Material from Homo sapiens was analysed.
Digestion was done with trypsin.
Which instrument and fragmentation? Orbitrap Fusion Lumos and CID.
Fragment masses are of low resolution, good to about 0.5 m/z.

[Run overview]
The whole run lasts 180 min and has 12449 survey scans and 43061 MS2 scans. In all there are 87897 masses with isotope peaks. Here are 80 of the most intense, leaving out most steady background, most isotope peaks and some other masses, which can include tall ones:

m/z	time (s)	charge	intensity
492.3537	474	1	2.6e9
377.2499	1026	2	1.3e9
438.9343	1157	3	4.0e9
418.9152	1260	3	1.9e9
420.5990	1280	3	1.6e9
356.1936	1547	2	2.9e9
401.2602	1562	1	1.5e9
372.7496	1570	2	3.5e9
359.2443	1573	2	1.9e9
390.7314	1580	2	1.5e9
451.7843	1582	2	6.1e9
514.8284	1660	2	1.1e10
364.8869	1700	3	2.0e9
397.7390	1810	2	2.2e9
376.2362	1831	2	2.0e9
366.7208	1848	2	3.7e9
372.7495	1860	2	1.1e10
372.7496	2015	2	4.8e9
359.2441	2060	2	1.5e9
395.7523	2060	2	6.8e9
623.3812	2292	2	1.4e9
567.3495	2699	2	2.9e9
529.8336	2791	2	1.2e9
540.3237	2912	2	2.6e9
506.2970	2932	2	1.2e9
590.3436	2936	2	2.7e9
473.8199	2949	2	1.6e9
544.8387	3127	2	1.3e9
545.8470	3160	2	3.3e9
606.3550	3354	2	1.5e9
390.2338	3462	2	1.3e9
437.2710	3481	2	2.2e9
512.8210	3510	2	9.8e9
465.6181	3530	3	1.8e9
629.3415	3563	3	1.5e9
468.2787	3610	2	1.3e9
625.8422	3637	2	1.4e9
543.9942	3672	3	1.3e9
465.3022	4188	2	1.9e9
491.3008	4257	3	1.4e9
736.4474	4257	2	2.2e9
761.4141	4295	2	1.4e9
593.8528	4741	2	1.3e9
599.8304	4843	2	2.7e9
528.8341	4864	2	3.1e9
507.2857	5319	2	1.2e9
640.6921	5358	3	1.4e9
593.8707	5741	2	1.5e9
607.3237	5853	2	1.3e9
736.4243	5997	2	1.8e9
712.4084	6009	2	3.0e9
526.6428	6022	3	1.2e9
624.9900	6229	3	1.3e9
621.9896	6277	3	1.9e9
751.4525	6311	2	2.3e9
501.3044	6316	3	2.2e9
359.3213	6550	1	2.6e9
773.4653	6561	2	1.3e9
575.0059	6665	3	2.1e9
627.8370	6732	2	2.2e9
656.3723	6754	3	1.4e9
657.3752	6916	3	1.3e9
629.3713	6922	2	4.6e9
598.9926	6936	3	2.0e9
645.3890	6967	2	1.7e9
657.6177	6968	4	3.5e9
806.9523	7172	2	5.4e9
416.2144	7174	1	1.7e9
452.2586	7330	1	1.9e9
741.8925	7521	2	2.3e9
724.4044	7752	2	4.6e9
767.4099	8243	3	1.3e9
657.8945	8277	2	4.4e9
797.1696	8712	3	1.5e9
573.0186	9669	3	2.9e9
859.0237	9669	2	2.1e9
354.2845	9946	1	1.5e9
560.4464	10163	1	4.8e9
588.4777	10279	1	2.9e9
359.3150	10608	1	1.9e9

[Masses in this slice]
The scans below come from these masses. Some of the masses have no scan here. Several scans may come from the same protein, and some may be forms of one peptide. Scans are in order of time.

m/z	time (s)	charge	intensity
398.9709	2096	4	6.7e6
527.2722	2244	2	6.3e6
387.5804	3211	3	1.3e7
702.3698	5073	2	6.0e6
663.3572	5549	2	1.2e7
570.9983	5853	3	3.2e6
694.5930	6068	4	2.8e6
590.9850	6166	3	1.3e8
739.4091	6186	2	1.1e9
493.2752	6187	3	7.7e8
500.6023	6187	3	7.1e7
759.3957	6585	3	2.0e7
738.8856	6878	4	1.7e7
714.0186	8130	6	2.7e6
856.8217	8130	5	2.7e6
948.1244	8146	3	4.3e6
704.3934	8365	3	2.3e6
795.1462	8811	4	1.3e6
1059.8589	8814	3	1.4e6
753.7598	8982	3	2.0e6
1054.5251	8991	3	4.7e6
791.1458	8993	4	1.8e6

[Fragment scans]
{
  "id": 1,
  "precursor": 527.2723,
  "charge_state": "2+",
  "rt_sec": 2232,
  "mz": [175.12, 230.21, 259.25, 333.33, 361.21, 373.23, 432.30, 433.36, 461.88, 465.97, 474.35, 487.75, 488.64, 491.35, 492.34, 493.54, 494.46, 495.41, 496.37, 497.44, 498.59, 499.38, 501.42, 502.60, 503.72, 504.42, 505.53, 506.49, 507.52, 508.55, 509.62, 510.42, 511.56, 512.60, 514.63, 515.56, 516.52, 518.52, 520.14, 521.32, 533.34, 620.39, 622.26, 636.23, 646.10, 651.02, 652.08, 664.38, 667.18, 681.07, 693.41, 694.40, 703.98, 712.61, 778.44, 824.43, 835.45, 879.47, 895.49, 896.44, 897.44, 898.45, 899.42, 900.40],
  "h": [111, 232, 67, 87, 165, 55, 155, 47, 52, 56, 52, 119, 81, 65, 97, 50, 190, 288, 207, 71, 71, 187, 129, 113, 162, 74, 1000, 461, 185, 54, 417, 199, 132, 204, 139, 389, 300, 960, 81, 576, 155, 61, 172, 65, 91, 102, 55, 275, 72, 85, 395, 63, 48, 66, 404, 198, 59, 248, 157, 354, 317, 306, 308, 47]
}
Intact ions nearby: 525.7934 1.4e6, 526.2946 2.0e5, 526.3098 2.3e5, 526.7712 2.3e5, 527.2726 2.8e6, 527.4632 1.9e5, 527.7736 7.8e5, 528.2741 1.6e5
Best hit: [+229.1629]-MATMNTR
Confidence in the match: secure
Competing matches: none
Labelled peaks: {"175.12": "y1", "521.32": "y4", "622.26": "y5", "693.41": "y6", "361.21": "b1", "432.30": "b2", "533.34": "b3", "664.38": "b4", "778.44": "b5", "879.47": "b6", "259.25": "y2-NH3", "373.23": "y3-NH3", "333.33": "a1", "518.52": "precursor-H2O^2+", "433.36": "b2 13C", "694.40": "y6 13C"}

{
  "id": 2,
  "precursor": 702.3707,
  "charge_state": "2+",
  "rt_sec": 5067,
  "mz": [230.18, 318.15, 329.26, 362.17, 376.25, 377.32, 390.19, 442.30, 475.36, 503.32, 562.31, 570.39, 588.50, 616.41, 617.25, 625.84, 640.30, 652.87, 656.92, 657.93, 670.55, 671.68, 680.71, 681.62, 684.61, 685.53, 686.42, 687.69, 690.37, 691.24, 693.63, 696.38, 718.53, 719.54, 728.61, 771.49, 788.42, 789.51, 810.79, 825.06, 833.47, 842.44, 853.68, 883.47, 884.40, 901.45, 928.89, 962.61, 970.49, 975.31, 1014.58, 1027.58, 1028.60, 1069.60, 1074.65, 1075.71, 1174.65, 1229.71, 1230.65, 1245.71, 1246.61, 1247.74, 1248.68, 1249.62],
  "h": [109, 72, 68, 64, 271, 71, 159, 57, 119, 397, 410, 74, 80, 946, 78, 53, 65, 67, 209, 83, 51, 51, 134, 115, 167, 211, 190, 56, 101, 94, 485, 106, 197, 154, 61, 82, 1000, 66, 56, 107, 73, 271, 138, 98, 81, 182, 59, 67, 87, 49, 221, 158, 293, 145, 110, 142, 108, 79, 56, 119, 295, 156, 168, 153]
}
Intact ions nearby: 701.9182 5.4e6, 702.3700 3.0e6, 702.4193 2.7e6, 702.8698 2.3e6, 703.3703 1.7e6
Best hit: [+229.1629]-C[+57.0215]LIPEGAVC[+57.0215]R
Confidence in the match: secure
Competing matches: none
Labelled peaks: {"562.31": "y5", "788.42": "y7", "901.45": "y8", "1014.58": "y9", "390.19": "b1", "503.32": "b2", "616.41": "b3", "842.44": "b5", "970.49": "b7", "1069.60": "b8", "1229.71": "b9", "318.15": "y2-NH3", "883.47": "y8-H2O", "442.30": "y8-H2O^2+", "362.17": "a1", "475.36": "a2", "588.50": "a3", "685.53": "a4", "693.63": "precursor-H2O^2+", "617.25": "b3 13C", "789.51": "y7 13C", "1230.65": "b9 13C"}

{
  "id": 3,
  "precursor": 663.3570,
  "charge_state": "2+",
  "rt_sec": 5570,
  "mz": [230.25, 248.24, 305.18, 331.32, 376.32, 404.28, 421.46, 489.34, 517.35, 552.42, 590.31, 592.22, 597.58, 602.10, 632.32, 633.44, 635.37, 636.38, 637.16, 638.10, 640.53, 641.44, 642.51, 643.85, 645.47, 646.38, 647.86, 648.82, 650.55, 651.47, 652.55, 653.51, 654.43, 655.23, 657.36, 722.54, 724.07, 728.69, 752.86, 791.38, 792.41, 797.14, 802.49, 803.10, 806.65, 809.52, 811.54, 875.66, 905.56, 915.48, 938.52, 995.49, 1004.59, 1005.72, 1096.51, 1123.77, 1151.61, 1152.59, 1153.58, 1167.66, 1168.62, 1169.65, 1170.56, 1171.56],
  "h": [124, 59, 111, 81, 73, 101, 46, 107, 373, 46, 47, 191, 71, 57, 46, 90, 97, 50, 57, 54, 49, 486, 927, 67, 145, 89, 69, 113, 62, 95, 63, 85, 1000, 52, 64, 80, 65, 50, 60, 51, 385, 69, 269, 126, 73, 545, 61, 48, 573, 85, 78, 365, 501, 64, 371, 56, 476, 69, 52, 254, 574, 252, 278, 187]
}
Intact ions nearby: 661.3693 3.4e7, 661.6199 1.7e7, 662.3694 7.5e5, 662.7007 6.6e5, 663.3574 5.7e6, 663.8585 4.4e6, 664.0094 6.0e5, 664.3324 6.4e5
Best hit: [+229.1629]-TGESGMIVFR
Confidence in the match: secure
Competing matches: none
Labelled peaks: {"722.54": "y6", "809.52": "y7", "938.52": "y8", "995.49": "y9", "331.32": "b1", "517.35": "b3", "792.41": "b6", "905.56": "b7", "1004.59": "b8", "1151.61": "b9", "305.18": "y2-NH3", "404.28": "y3-NH3", "791.38": "y7-H2O", "489.34": "a3", "654.43": "precursor-H2O^2+", "1005.72": "b8 13C", "1152.59": "b9 13C"}

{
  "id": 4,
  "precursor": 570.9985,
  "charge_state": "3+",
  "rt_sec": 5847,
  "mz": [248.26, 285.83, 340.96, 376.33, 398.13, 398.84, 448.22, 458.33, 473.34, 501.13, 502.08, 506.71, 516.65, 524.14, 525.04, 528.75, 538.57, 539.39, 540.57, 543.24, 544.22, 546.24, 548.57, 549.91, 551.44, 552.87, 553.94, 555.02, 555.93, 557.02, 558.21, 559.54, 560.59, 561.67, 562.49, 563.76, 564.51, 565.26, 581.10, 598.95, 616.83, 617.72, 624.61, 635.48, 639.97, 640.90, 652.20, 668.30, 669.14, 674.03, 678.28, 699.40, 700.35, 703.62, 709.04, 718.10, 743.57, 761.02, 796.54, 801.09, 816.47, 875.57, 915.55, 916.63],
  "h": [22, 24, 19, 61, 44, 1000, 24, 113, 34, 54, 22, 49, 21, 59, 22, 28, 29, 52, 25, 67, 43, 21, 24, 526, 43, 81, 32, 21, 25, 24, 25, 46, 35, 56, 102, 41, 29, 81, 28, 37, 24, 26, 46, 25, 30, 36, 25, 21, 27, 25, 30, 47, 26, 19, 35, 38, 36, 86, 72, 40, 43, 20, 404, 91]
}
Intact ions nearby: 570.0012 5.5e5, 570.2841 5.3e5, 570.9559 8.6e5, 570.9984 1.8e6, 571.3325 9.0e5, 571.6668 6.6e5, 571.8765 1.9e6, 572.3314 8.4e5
Best hit: [+229.1629]-FVPQDVPPEPK[+229.1629]
Confidence in the match: probable
Competing matches: none
Labelled peaks: {"376.33": "y1", "473.34": "y2", "699.40": "y4", "796.54": "y5", "398.84": "y5^2+", "816.47": "b5", "915.55": "b6", "458.33": "b2-H2O or b6^2+", "565.26": "precursor-H2O^3+", "700.35": "y4 13C", "916.63": "b6 13C"}

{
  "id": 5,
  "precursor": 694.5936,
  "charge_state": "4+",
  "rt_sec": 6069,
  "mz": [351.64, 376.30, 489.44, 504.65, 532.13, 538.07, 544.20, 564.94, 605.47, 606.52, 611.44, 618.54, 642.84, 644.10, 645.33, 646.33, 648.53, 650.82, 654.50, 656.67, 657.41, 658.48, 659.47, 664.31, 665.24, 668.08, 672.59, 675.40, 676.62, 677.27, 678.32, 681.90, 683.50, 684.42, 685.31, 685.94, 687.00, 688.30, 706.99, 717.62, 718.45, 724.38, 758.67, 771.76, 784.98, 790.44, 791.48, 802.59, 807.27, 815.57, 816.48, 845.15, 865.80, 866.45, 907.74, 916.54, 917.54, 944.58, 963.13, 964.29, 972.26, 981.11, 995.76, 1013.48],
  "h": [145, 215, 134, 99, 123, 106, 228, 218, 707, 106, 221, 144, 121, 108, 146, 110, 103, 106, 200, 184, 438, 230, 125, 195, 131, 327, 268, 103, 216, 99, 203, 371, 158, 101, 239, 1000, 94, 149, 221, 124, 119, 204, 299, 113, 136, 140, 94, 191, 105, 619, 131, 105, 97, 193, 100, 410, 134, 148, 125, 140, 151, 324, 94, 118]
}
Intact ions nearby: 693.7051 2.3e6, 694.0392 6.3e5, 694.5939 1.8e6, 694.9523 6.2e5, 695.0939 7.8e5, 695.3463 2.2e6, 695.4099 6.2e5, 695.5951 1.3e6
Best hit: [+229.1629]-DFLPLETTNNNNNHHQPGAWAR
Confidence in the match: probable
Competing matches: none
Labelled peaks: {"657.41": "y6", "916.54": "y16^2+", "981.11": "y17^2+", "605.47": "b3", "944.58": "b6", "758.67": "y13^2+ or b18^3+", "815.57": "b5 or y14^2+", "606.52": "b3 13C", "658.48": "y6 13C"}

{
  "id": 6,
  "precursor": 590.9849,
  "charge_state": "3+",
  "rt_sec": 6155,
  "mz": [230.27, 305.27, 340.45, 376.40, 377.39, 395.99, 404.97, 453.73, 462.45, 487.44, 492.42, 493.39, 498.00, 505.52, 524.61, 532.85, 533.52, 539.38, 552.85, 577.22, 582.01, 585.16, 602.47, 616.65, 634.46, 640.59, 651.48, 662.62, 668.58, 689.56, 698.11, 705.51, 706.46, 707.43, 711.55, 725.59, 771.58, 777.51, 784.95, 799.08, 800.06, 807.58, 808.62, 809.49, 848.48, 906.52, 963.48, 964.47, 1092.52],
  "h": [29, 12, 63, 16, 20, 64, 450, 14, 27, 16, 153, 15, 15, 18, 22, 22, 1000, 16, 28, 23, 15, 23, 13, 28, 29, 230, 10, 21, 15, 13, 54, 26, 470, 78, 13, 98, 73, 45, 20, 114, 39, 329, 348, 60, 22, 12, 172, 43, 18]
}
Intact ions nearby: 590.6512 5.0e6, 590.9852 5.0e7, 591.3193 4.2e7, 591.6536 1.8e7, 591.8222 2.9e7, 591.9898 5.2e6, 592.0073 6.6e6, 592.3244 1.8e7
Best hit: [+229.1629]-FDVDAADEK[+229.1629]FR
Confidence in the match: secure
Competing matches: none
Labelled peaks: {"340.45": "y3^2+", "808.62": "y4", "404.97": "y4^2+", "462.45": "y5^2+", "533.52": "y7^2+", "640.59": "y9^2+", "698.11": "y10^2+", "492.42": "b2", "706.46": "b4", "777.51": "b5", "848.48": "b6", "963.48": "b7", "725.59": "b9^2+", "799.08": "b10^2+", "585.16": "precursor-H2O^3+", "493.39": "b2 13C", "707.43": "b4 13C", "809.49": "y4 13C", "964.47": "b7 13C"}

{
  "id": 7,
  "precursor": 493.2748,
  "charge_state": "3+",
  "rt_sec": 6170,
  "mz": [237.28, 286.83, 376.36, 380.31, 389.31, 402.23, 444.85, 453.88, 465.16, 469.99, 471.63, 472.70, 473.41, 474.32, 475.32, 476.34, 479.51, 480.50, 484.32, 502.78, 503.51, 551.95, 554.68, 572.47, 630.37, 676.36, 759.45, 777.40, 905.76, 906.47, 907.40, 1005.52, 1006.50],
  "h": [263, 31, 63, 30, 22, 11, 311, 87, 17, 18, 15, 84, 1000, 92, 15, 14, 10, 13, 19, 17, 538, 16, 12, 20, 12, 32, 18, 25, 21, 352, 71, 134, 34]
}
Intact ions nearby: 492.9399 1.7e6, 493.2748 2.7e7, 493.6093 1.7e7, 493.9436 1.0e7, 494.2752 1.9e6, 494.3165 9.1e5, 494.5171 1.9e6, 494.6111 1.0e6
Best hit: [+229.1629]-EMWTEVPK[+229.1629]
Confidence in the match: secure
Competing matches: none
Labelled peaks: {"376.36": "y1", "473.41": "y2", "237.28": "y2^2+", "572.47": "y3", "286.83": "y3^2+", "676.36": "b3", "777.40": "b4", "389.31": "b4^2+", "906.47": "b5", "453.88": "b5^2+", "1005.52": "b6", "503.51": "b6^2+", "380.31": "b4-H2O^2+", "444.85": "b5-H2O^2+", "474.32": "y2 13C", "907.40": "b5 13C", "1006.50": "b6 13C"}

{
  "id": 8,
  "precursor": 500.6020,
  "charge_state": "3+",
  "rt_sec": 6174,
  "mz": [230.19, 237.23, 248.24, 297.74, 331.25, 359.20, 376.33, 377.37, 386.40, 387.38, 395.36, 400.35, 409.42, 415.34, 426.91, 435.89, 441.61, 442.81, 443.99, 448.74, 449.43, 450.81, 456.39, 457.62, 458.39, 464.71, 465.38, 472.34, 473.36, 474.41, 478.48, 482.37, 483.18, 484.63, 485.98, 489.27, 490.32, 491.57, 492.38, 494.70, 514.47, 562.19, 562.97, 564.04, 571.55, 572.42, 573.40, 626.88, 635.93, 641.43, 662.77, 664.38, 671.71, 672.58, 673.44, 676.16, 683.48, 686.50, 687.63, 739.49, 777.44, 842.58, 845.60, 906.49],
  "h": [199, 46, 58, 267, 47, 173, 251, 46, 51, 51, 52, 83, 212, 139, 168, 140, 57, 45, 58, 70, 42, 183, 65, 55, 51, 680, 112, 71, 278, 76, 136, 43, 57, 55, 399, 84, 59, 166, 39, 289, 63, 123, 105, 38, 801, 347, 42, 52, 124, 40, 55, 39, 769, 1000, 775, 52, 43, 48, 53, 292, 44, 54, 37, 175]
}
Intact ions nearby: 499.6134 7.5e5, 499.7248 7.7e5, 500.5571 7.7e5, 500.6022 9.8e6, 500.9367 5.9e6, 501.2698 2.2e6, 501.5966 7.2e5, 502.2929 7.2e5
Against scan 7, the neutral mass is about 21.98 Da heavier. Shared peaks include that scan's b4, y1 and y2. Shifted by that mass, divided by the ion's charge: scan 7's b5^2+ to 464.71.
Best hit: [+229.1629]-EMWTEVPK[+229.1629] and a sodium ion in place of a proton (+21.982 Da), position not fixed by the fragments
Confidence in the match: probable
Competing matches: none
Labelled peaks: {"376.33": "y1", "473.36": "y2", "571.55": "y7^2+", "359.20": "b1", "777.44": "b4", "464.71": "b5^2+", "472.34": "b2-H2O", "331.25": "a1", "494.70": "precursor-H2O^3+", "377.37": "y1 13C", "474.41": "y2 13C"}

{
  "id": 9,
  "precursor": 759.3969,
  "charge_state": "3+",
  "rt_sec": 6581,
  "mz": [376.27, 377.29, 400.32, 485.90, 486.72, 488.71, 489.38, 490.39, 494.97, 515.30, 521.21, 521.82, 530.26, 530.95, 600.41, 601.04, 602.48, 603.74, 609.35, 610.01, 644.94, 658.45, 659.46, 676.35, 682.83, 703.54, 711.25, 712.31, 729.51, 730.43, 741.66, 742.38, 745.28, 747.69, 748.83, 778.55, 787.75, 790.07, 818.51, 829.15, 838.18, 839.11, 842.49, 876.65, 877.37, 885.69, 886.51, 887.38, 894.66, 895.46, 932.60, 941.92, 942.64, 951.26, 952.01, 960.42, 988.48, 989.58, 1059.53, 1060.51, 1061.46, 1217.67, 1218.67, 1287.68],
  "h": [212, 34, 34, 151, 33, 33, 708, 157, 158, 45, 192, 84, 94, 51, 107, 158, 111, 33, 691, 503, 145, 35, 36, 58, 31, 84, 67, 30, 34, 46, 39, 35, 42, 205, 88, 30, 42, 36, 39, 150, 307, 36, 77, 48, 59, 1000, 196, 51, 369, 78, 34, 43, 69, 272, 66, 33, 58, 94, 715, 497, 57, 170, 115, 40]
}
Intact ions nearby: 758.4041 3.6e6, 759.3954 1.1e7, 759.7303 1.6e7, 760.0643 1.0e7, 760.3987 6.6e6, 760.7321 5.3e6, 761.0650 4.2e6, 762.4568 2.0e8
Best hit: [+229.1629]-NWQDNTAPMGNDTILK[+229.1629]
Confidence in the match: secure
Competing matches: none
Labelled peaks: {"376.27": "y1", "489.38": "y2", "602.48": "y3", "703.54": "y4", "818.51": "y5", "932.60": "y6", "989.58": "y7", "1217.67": "y9", "609.35": "y9^2+", "644.94": "y10^2+", "530.26": "b2", "658.45": "b3", "988.48": "b6", "1059.53": "b7", "1287.68": "b9", "838.18": "b13^2+", "894.66": "b14^2+", "951.26": "b15^2+", "600.41": "y9-H2O^2+", "829.15": "b13-H2O^2+", "885.69": "b14-H2O^2+", "941.92": "b15-H2O^2+", "377.29": "y1 13C", "490.39": "y2 13C", "1060.51": "b7 13C", "1218.67": "y9 13C"}

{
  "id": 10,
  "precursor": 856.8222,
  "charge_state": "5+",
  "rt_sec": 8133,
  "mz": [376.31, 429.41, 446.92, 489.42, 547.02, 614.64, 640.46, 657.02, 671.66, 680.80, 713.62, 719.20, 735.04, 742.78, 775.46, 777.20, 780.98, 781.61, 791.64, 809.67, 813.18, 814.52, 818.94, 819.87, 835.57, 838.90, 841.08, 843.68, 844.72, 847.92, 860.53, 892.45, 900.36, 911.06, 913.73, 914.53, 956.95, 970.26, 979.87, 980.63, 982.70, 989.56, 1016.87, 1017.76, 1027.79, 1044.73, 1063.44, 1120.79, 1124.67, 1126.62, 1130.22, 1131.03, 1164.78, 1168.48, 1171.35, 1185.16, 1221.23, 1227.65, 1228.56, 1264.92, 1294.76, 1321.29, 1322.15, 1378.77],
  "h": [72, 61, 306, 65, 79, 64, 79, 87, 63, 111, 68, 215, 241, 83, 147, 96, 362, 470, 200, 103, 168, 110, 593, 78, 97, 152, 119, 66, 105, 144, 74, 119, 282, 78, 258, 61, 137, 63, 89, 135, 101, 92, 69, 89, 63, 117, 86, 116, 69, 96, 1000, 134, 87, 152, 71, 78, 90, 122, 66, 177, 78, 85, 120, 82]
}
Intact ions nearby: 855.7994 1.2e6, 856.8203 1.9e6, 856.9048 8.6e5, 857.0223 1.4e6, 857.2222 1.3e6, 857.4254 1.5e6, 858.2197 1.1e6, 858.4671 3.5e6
Best hit: [+229.1629]-AQPNHDPNTHHC[+57.0215]LC[+57.0215]GADADLIMLGLATHEPNFTIIR with an M+1 precursor
Confidence in the match: probable
Competing matches: none
Labelled peaks: {"860.53": "y7", "1126.62": "y9", "614.64": "y10^2+", "735.04": "y13^2+", "791.64": "y14^2+", "913.73": "y16^2+", "970.26": "y17^2+", "1027.79": "y18^2+", "1063.44": "y19^2+", "1120.79": "y20^2+", "1264.92": "y23^2+", "1321.29": "y24^2+", "1130.22": "y30^3+", "1168.48": "y31^3+", "429.41": "b2", "640.46": "b4", "892.45": "b6", "446.92": "b6^2+", "671.66": "b10^2+", "742.78": "b18^3+", "1171.35": "b19^2+", "780.98": "b19^3+", "818.94": "b20^3+", "900.36": "b22^3+", "989.56": "y8 or b7", "1227.65": "y10 or b20^2+"}

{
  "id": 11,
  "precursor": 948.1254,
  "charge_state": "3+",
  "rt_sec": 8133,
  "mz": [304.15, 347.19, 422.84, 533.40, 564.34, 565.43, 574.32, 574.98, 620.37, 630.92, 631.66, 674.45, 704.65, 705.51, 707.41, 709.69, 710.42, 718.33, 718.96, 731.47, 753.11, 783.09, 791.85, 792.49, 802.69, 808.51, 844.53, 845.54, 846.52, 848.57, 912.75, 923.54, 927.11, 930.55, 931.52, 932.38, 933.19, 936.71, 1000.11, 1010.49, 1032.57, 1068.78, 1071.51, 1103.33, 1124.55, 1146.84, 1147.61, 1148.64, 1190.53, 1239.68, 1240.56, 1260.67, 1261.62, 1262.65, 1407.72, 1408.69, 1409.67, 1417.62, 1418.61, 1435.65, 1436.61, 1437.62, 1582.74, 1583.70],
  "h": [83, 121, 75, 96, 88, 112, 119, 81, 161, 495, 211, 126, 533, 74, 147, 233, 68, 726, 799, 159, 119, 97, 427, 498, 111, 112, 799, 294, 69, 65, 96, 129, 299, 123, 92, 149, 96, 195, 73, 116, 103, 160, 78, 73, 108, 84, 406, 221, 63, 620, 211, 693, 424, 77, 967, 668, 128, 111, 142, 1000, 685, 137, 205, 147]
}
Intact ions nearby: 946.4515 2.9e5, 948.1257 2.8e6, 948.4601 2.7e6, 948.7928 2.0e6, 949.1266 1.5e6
Best hit: [+229.1629]-AELMGISTDIFPVDNSDTSSSVDGR
Confidence in the match: secure
Competing matches: none
Labelled peaks: {"347.19": "y3", "533.40": "y5", "620.37": "y6", "707.41": "y7", "808.51": "y8", "923.54": "y9", "1010.49": "y10", "1124.55": "y11", "1435.65": "y14", "718.33": "y14^2+", "1582.74": "y15", "791.85": "y15^2+", "848.57": "y16^2+", "1000.11": "y19^2+", "674.45": "b4", "731.47": "b5", "844.53": "b6", "422.84": "b6^2+", "1032.57": "b8", "1147.61": "b9", "574.32": "b9^2+", "1260.67": "b10", "630.92": "b10^2+", "1407.72": "b11", "704.65": "b11^2+", "753.11": "b12^2+", "802.69": "b13^2+", "1068.78": "b18^2+", "1417.62": "y14-H2O", "1418.61": "y14-NH3", "783.09": "y15-H2O^2+", "1103.33": "b19-H2O^2+", "1146.84": "b20-H2O^2+", "1239.68": "y12 or b22-H2O^2+", "845.54": "b6 13C", "1148.64": "b9 13C", "1261.62": "b10 13C", "1408.69": "b11 13C", "1436.61": "y14 13C", "1583.70": "y15 13C"}

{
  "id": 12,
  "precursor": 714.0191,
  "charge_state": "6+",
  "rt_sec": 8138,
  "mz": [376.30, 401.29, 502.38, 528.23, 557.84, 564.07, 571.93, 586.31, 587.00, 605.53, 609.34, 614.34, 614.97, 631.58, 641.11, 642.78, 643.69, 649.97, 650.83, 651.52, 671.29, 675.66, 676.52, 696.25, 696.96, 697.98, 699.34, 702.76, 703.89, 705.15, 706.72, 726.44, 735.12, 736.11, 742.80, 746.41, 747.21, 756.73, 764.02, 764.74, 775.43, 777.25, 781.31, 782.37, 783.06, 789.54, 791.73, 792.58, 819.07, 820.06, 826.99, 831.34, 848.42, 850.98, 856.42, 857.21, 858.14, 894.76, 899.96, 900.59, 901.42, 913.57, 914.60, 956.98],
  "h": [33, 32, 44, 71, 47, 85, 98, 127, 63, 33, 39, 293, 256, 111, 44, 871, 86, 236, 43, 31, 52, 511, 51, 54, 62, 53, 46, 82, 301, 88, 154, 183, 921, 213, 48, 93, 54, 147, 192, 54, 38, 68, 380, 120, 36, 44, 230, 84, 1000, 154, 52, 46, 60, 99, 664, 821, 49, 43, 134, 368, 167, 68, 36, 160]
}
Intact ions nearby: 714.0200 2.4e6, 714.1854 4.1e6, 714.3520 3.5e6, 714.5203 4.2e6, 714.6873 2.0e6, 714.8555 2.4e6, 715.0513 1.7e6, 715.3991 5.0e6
Best hit: [+229.1629]-AQPNHDPNTHHC[+57.0215]LC[+57.0215]GADADLIMLGLATHEPNFTIIR
Confidence in the match: probable
Competing matches: none
Labelled peaks: {"502.38": "y4", "564.07": "y9^2+", "614.34": "y10^2+", "649.97": "y11^2+", "735.12": "y13^2+", "791.73": "y14^2+", "857.21": "y15^2+", "781.31": "b19^3+", "819.07": "b20^3+", "856.42": "b21^3+", "746.41": "y6-NH3"}

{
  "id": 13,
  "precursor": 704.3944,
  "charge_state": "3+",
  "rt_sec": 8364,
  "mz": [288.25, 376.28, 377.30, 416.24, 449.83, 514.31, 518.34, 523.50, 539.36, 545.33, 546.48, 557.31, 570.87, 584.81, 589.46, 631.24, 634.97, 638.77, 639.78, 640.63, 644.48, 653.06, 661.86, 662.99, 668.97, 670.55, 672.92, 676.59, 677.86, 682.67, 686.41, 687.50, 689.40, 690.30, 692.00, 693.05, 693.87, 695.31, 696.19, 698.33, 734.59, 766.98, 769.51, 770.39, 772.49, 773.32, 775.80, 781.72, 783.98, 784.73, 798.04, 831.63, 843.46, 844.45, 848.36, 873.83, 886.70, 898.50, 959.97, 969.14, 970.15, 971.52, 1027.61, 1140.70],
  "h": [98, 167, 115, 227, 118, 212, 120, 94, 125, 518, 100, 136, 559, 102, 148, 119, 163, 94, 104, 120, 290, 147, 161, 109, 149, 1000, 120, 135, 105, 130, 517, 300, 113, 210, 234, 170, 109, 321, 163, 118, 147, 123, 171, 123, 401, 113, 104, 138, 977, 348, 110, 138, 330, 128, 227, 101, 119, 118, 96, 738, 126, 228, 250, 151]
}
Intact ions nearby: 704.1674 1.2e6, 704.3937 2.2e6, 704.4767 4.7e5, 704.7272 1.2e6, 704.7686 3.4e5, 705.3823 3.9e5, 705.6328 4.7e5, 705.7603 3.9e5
Best hit: [+229.1629]-LQAQVEELQAQVEQLR
Confidence in the match: secure
Competing matches: none
Labelled peaks: {"288.25": "y2", "416.24": "y3", "545.33": "y4", "644.48": "y5", "772.49": "y6", "843.46": "y7", "971.52": "y8", "769.51": "b5", "898.50": "b6", "1027.61": "b7", "1140.70": "b8", "570.87": "b8^2+", "634.97": "b9^2+", "670.55": "b10^2+", "734.59": "b11^2+", "783.98": "b12^2+", "969.14": "b15^2+", "514.31": "a3 or b7^2+", "546.48": "y4 13C", "773.32": "y6 13C", "844.45": "y7 13C"}

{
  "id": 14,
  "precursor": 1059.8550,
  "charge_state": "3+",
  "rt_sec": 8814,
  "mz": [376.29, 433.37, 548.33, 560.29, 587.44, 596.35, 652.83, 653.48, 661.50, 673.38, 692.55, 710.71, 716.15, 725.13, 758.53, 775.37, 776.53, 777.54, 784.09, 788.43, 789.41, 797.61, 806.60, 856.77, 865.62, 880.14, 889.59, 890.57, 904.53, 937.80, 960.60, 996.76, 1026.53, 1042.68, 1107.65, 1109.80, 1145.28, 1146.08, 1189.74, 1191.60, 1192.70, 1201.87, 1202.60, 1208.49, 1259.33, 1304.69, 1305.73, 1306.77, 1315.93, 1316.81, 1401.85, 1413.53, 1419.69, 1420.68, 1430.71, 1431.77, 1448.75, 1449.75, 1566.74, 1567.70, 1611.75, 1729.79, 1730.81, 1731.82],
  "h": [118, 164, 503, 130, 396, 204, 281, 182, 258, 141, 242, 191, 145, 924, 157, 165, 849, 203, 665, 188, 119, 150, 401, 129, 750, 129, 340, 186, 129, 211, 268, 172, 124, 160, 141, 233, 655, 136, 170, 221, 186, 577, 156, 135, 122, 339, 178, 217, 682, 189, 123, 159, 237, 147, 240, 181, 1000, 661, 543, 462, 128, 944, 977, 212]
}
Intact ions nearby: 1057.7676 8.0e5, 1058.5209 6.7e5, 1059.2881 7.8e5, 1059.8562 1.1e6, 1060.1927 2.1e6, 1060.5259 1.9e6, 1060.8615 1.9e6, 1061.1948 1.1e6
Best hit: [+229.1629]-LM[+15.9949]SDPDSSIIDFYPEDFAIDLN[+0.9840]GK[+229.1629]
Confidence in the match: secure
Competing matches: none
Labelled peaks: {"376.29": "y1", "433.37": "y2", "548.33": "y3", "661.50": "y4", "776.53": "y5", "889.59": "y6", "960.60": "y7", "1107.65": "y8", "1448.75": "y11", "725.13": "y11^2+", "1611.75": "y12", "806.60": "y12^2+", "880.14": "y13^2+", "937.80": "y14^2+", "904.53": "b6", "1191.60": "b9", "596.35": "b9^2+", "1304.69": "b10", "1419.69": "b11", "1566.74": "b12", "784.09": "b12^2+", "1729.79": "b13", "865.62": "b13^2+", "1109.80": "b17^2+", "1145.28": "b18^2+", "1201.87": "b19^2+", "1259.33": "b20^2+", "1315.93": "b21^2+", "1401.85": "b23^2+", "758.53": "y5-H2O", "1430.71": "y11-H2O", "797.61": "y12-H2O^2+", "1306.77": "b21-H2O^2+", "777.54": "y5 13C", "890.57": "y6 13C", "1192.70": "b9 13C", "1305.73": "b10 13C", "1420.68": "b11 13C", "1449.75": "y11 13C", "1567.70": "b12 13C", "1730.81": "b13 13C"}

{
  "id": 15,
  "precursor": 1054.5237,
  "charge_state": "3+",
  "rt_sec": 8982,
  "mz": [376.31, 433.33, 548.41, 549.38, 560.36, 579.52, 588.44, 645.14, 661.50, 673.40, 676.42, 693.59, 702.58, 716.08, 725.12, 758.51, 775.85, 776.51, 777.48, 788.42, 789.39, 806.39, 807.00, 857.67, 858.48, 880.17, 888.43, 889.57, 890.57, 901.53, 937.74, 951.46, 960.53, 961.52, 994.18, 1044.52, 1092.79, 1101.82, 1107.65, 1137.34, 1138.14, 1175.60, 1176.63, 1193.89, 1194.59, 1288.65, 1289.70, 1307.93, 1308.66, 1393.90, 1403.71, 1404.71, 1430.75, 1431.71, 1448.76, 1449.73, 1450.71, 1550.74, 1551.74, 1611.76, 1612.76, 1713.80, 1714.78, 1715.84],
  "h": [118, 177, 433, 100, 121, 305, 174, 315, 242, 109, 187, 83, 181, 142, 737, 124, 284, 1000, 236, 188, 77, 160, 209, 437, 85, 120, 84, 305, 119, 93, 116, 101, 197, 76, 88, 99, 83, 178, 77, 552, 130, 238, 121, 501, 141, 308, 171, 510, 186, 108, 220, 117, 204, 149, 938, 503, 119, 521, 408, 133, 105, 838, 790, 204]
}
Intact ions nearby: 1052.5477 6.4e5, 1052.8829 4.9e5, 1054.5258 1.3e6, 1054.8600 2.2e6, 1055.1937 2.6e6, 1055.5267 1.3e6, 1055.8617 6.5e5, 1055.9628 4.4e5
Compared with scan 14, the neutral mass is about 15.99 Da lighter. Shared peaks include that scan's y7, y8, y11, y11^2+, y12, y12^2+, y13^2+ and y14^2+. Moved by the same mass, divided by the ion's charge: that scan's b6 to 888.43, b9 to 1175.60, b9^2+ to 588.44, b10 to 1288.65, b11 to 1403.71.
Best hit: [+229.1629]-LMSDPDSSIIDFYPEDFAIDLN[+0.9840]GK[+229.1629]
Confidence in the match: secure
Competing matches: none
Labelled peaks: {"376.31": "y1", "433.33": "y2", "548.41": "y3", "661.50": "y4", "776.51": "y5", "889.57": "y6", "960.53": "y7", "1107.65": "y8", "1448.76": "y11", "725.12": "y11^2+", "1611.76": "y12", "806.39": "y12^2+", "880.17": "y13^2+", "937.74": "y14^2+", "994.18": "y15^2+", "888.43": "b6", "1175.60": "b9", "588.44": "b9^2+", "1288.65": "b10", "1403.71": "b11", "702.58": "b11^2+", "1550.74": "b12", "775.85": "b12^2+", "1713.80": "b13", "857.67": "b13^2+", "1101.82": "b17^2+", "1193.89": "b19^2+", "1307.93": "b21^2+", "1393.90": "b23^2+", "758.51": "y5-H2O", "1430.75": "y11-H2O", "1044.52": "b8-H2O", "676.42": "b4 or y10^2+", "1137.34": "b18^2+ or y18^2+", "549.38": "y3 13C", "777.48": "y5 13C", "890.57": "y6 13C", "1176.63": "b9 13C", "1289.70": "b10 13C", "1404.71": "b11 13C", "1449.73": "y11 13C", "1551.74": "b12 13C", "1612.76": "y12 13C", "1714.78": "b13 13C"}

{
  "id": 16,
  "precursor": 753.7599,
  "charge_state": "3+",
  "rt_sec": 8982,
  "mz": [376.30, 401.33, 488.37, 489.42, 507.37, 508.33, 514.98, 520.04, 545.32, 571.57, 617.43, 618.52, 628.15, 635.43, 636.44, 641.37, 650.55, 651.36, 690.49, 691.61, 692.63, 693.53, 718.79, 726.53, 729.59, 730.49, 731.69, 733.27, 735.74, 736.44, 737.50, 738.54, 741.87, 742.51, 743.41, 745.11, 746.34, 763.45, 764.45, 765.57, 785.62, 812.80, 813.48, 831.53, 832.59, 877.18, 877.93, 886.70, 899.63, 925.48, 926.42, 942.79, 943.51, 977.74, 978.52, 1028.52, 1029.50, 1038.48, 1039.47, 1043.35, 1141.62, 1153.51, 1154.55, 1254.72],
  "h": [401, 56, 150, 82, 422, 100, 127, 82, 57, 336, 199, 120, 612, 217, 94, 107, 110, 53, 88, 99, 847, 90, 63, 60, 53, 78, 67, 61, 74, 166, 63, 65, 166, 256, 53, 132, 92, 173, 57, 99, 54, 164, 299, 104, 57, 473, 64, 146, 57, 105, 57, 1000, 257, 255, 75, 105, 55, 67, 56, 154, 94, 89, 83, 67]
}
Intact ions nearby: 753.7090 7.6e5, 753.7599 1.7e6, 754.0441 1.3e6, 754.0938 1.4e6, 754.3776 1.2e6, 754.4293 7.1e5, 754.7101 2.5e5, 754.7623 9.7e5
Best hit: [+229.1629]-VQELEAELLELQQMK[+229.1629]
Confidence in the match: probable
Competing matches: none
Labelled peaks: {"376.30": "y1", "507.37": "y2", "635.43": "y3", "763.45": "y4", "899.63": "b6", "1028.52": "b7", "514.98": "b7^2+", "1141.62": "b8", "571.57": "b8^2+", "1254.72": "b9", "628.15": "b9^2+", "692.63": "b10^2+", "877.18": "b13^2+", "942.79": "b14^2+", "617.43": "y3-H2O", "508.33": "y2 13C", "636.44": "y3 13C", "764.45": "y4 13C", "1029.50": "b7 13C"}

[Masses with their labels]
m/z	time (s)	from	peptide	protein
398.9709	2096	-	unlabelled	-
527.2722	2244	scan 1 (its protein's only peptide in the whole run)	[+229.1629]-MATMNTR	CREBBP (rests on one peptide)
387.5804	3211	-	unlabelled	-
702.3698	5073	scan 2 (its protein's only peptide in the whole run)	[+229.1629]-C[+57.0215]LIPEGAVC[+57.0215]R	TNK1 (rests on one peptide)
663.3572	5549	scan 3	[+229.1629]-TGESGMIVFR	AHR
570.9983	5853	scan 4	[+229.1629]-FVPQDVPPEPK[+229.1629]	PHF14
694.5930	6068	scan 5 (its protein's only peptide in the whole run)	[+229.1629]-DFLPLETTNNNNNHHQPGAWAR	TENT4B (rests on one peptide)
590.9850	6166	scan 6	[+229.1629]-FDVDAADEK[+229.1629]FR	XRN2
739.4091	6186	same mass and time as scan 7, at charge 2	[+229.1629]-EMWTEVPK[+229.1629]	SNRPD2
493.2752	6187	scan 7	[+229.1629]-EMWTEVPK[+229.1629]	SNRPD2
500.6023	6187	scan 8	[+229.1629]-EMWTEVPK[+229.1629] and a sodium ion in place of a proton (+21.982 Da), position not fixed by the fragments	SNRPD2
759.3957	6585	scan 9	[+229.1629]-NWQDNTAPMGNDTILK[+229.1629]	AHR
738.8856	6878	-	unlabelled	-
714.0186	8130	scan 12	[+229.1629]-AQPNHDPNTHHC[+57.0215]LC[+57.0215]GADADLIMLGLATHEPNFTIIR	XRN2
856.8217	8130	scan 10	[+229.1629]-AQPNHDPNTHHC[+57.0215]LC[+57.0215]GADADLIMLGLATHEPNFTIIR with an M+1 precursor	XRN2
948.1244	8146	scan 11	[+229.1629]-AELMGISTDIFPVDNSDTSSSVDGR	PHF14
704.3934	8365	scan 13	[+229.1629]-LQAQVEELQAQVEQLR	CDR2L
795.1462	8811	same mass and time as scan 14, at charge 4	[+229.1629]-LM[+15.9949]SDPDSSIIDFYPEDFAIDLN[+0.9840]GK[+229.1629]	XRN2
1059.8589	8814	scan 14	[+229.1629]-LM[+15.9949]SDPDSSIIDFYPEDFAIDLN[+0.9840]GK[+229.1629]	XRN2
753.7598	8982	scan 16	[+229.1629]-VQELEAELLELQQMK[+229.1629]	CDR2L
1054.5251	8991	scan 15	[+229.1629]-LMSDPDSSIIDFYPEDFAIDLN[+0.9840]GK[+229.1629]	XRN2
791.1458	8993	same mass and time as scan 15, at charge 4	[+229.1629]-LMSDPDSSIIDFYPEDFAIDLN[+0.9840]GK[+229.1629]	XRN2

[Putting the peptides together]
- Scans 3 and 9: 2 peptides of Aryl hydrocarbon receptor (AHR, P35869). These scans cover residues 343-352 and 495-510 of its 848 residues.
- Scans 4 and 11: 2 peptides of PHD finger protein 14 (PHF14, O94880). These scans cover residues 583-607 and 810-820 of its 948 residues.
- Scans 6, 10, 12, 14 and 15: 3 peptides of 5'-3' exoribonuclease 2 (XRN2, Q9H0D6). These scans cover residues 217-252, 525-535 and 617-640 of its 950 residues.
- Scans 13 and 16: 2 peptides of Cerebellar degeneration-related protein 2-like (CDR2L, Q86X02). These scans cover residues 122-137 and 244-258 of its 465 residues.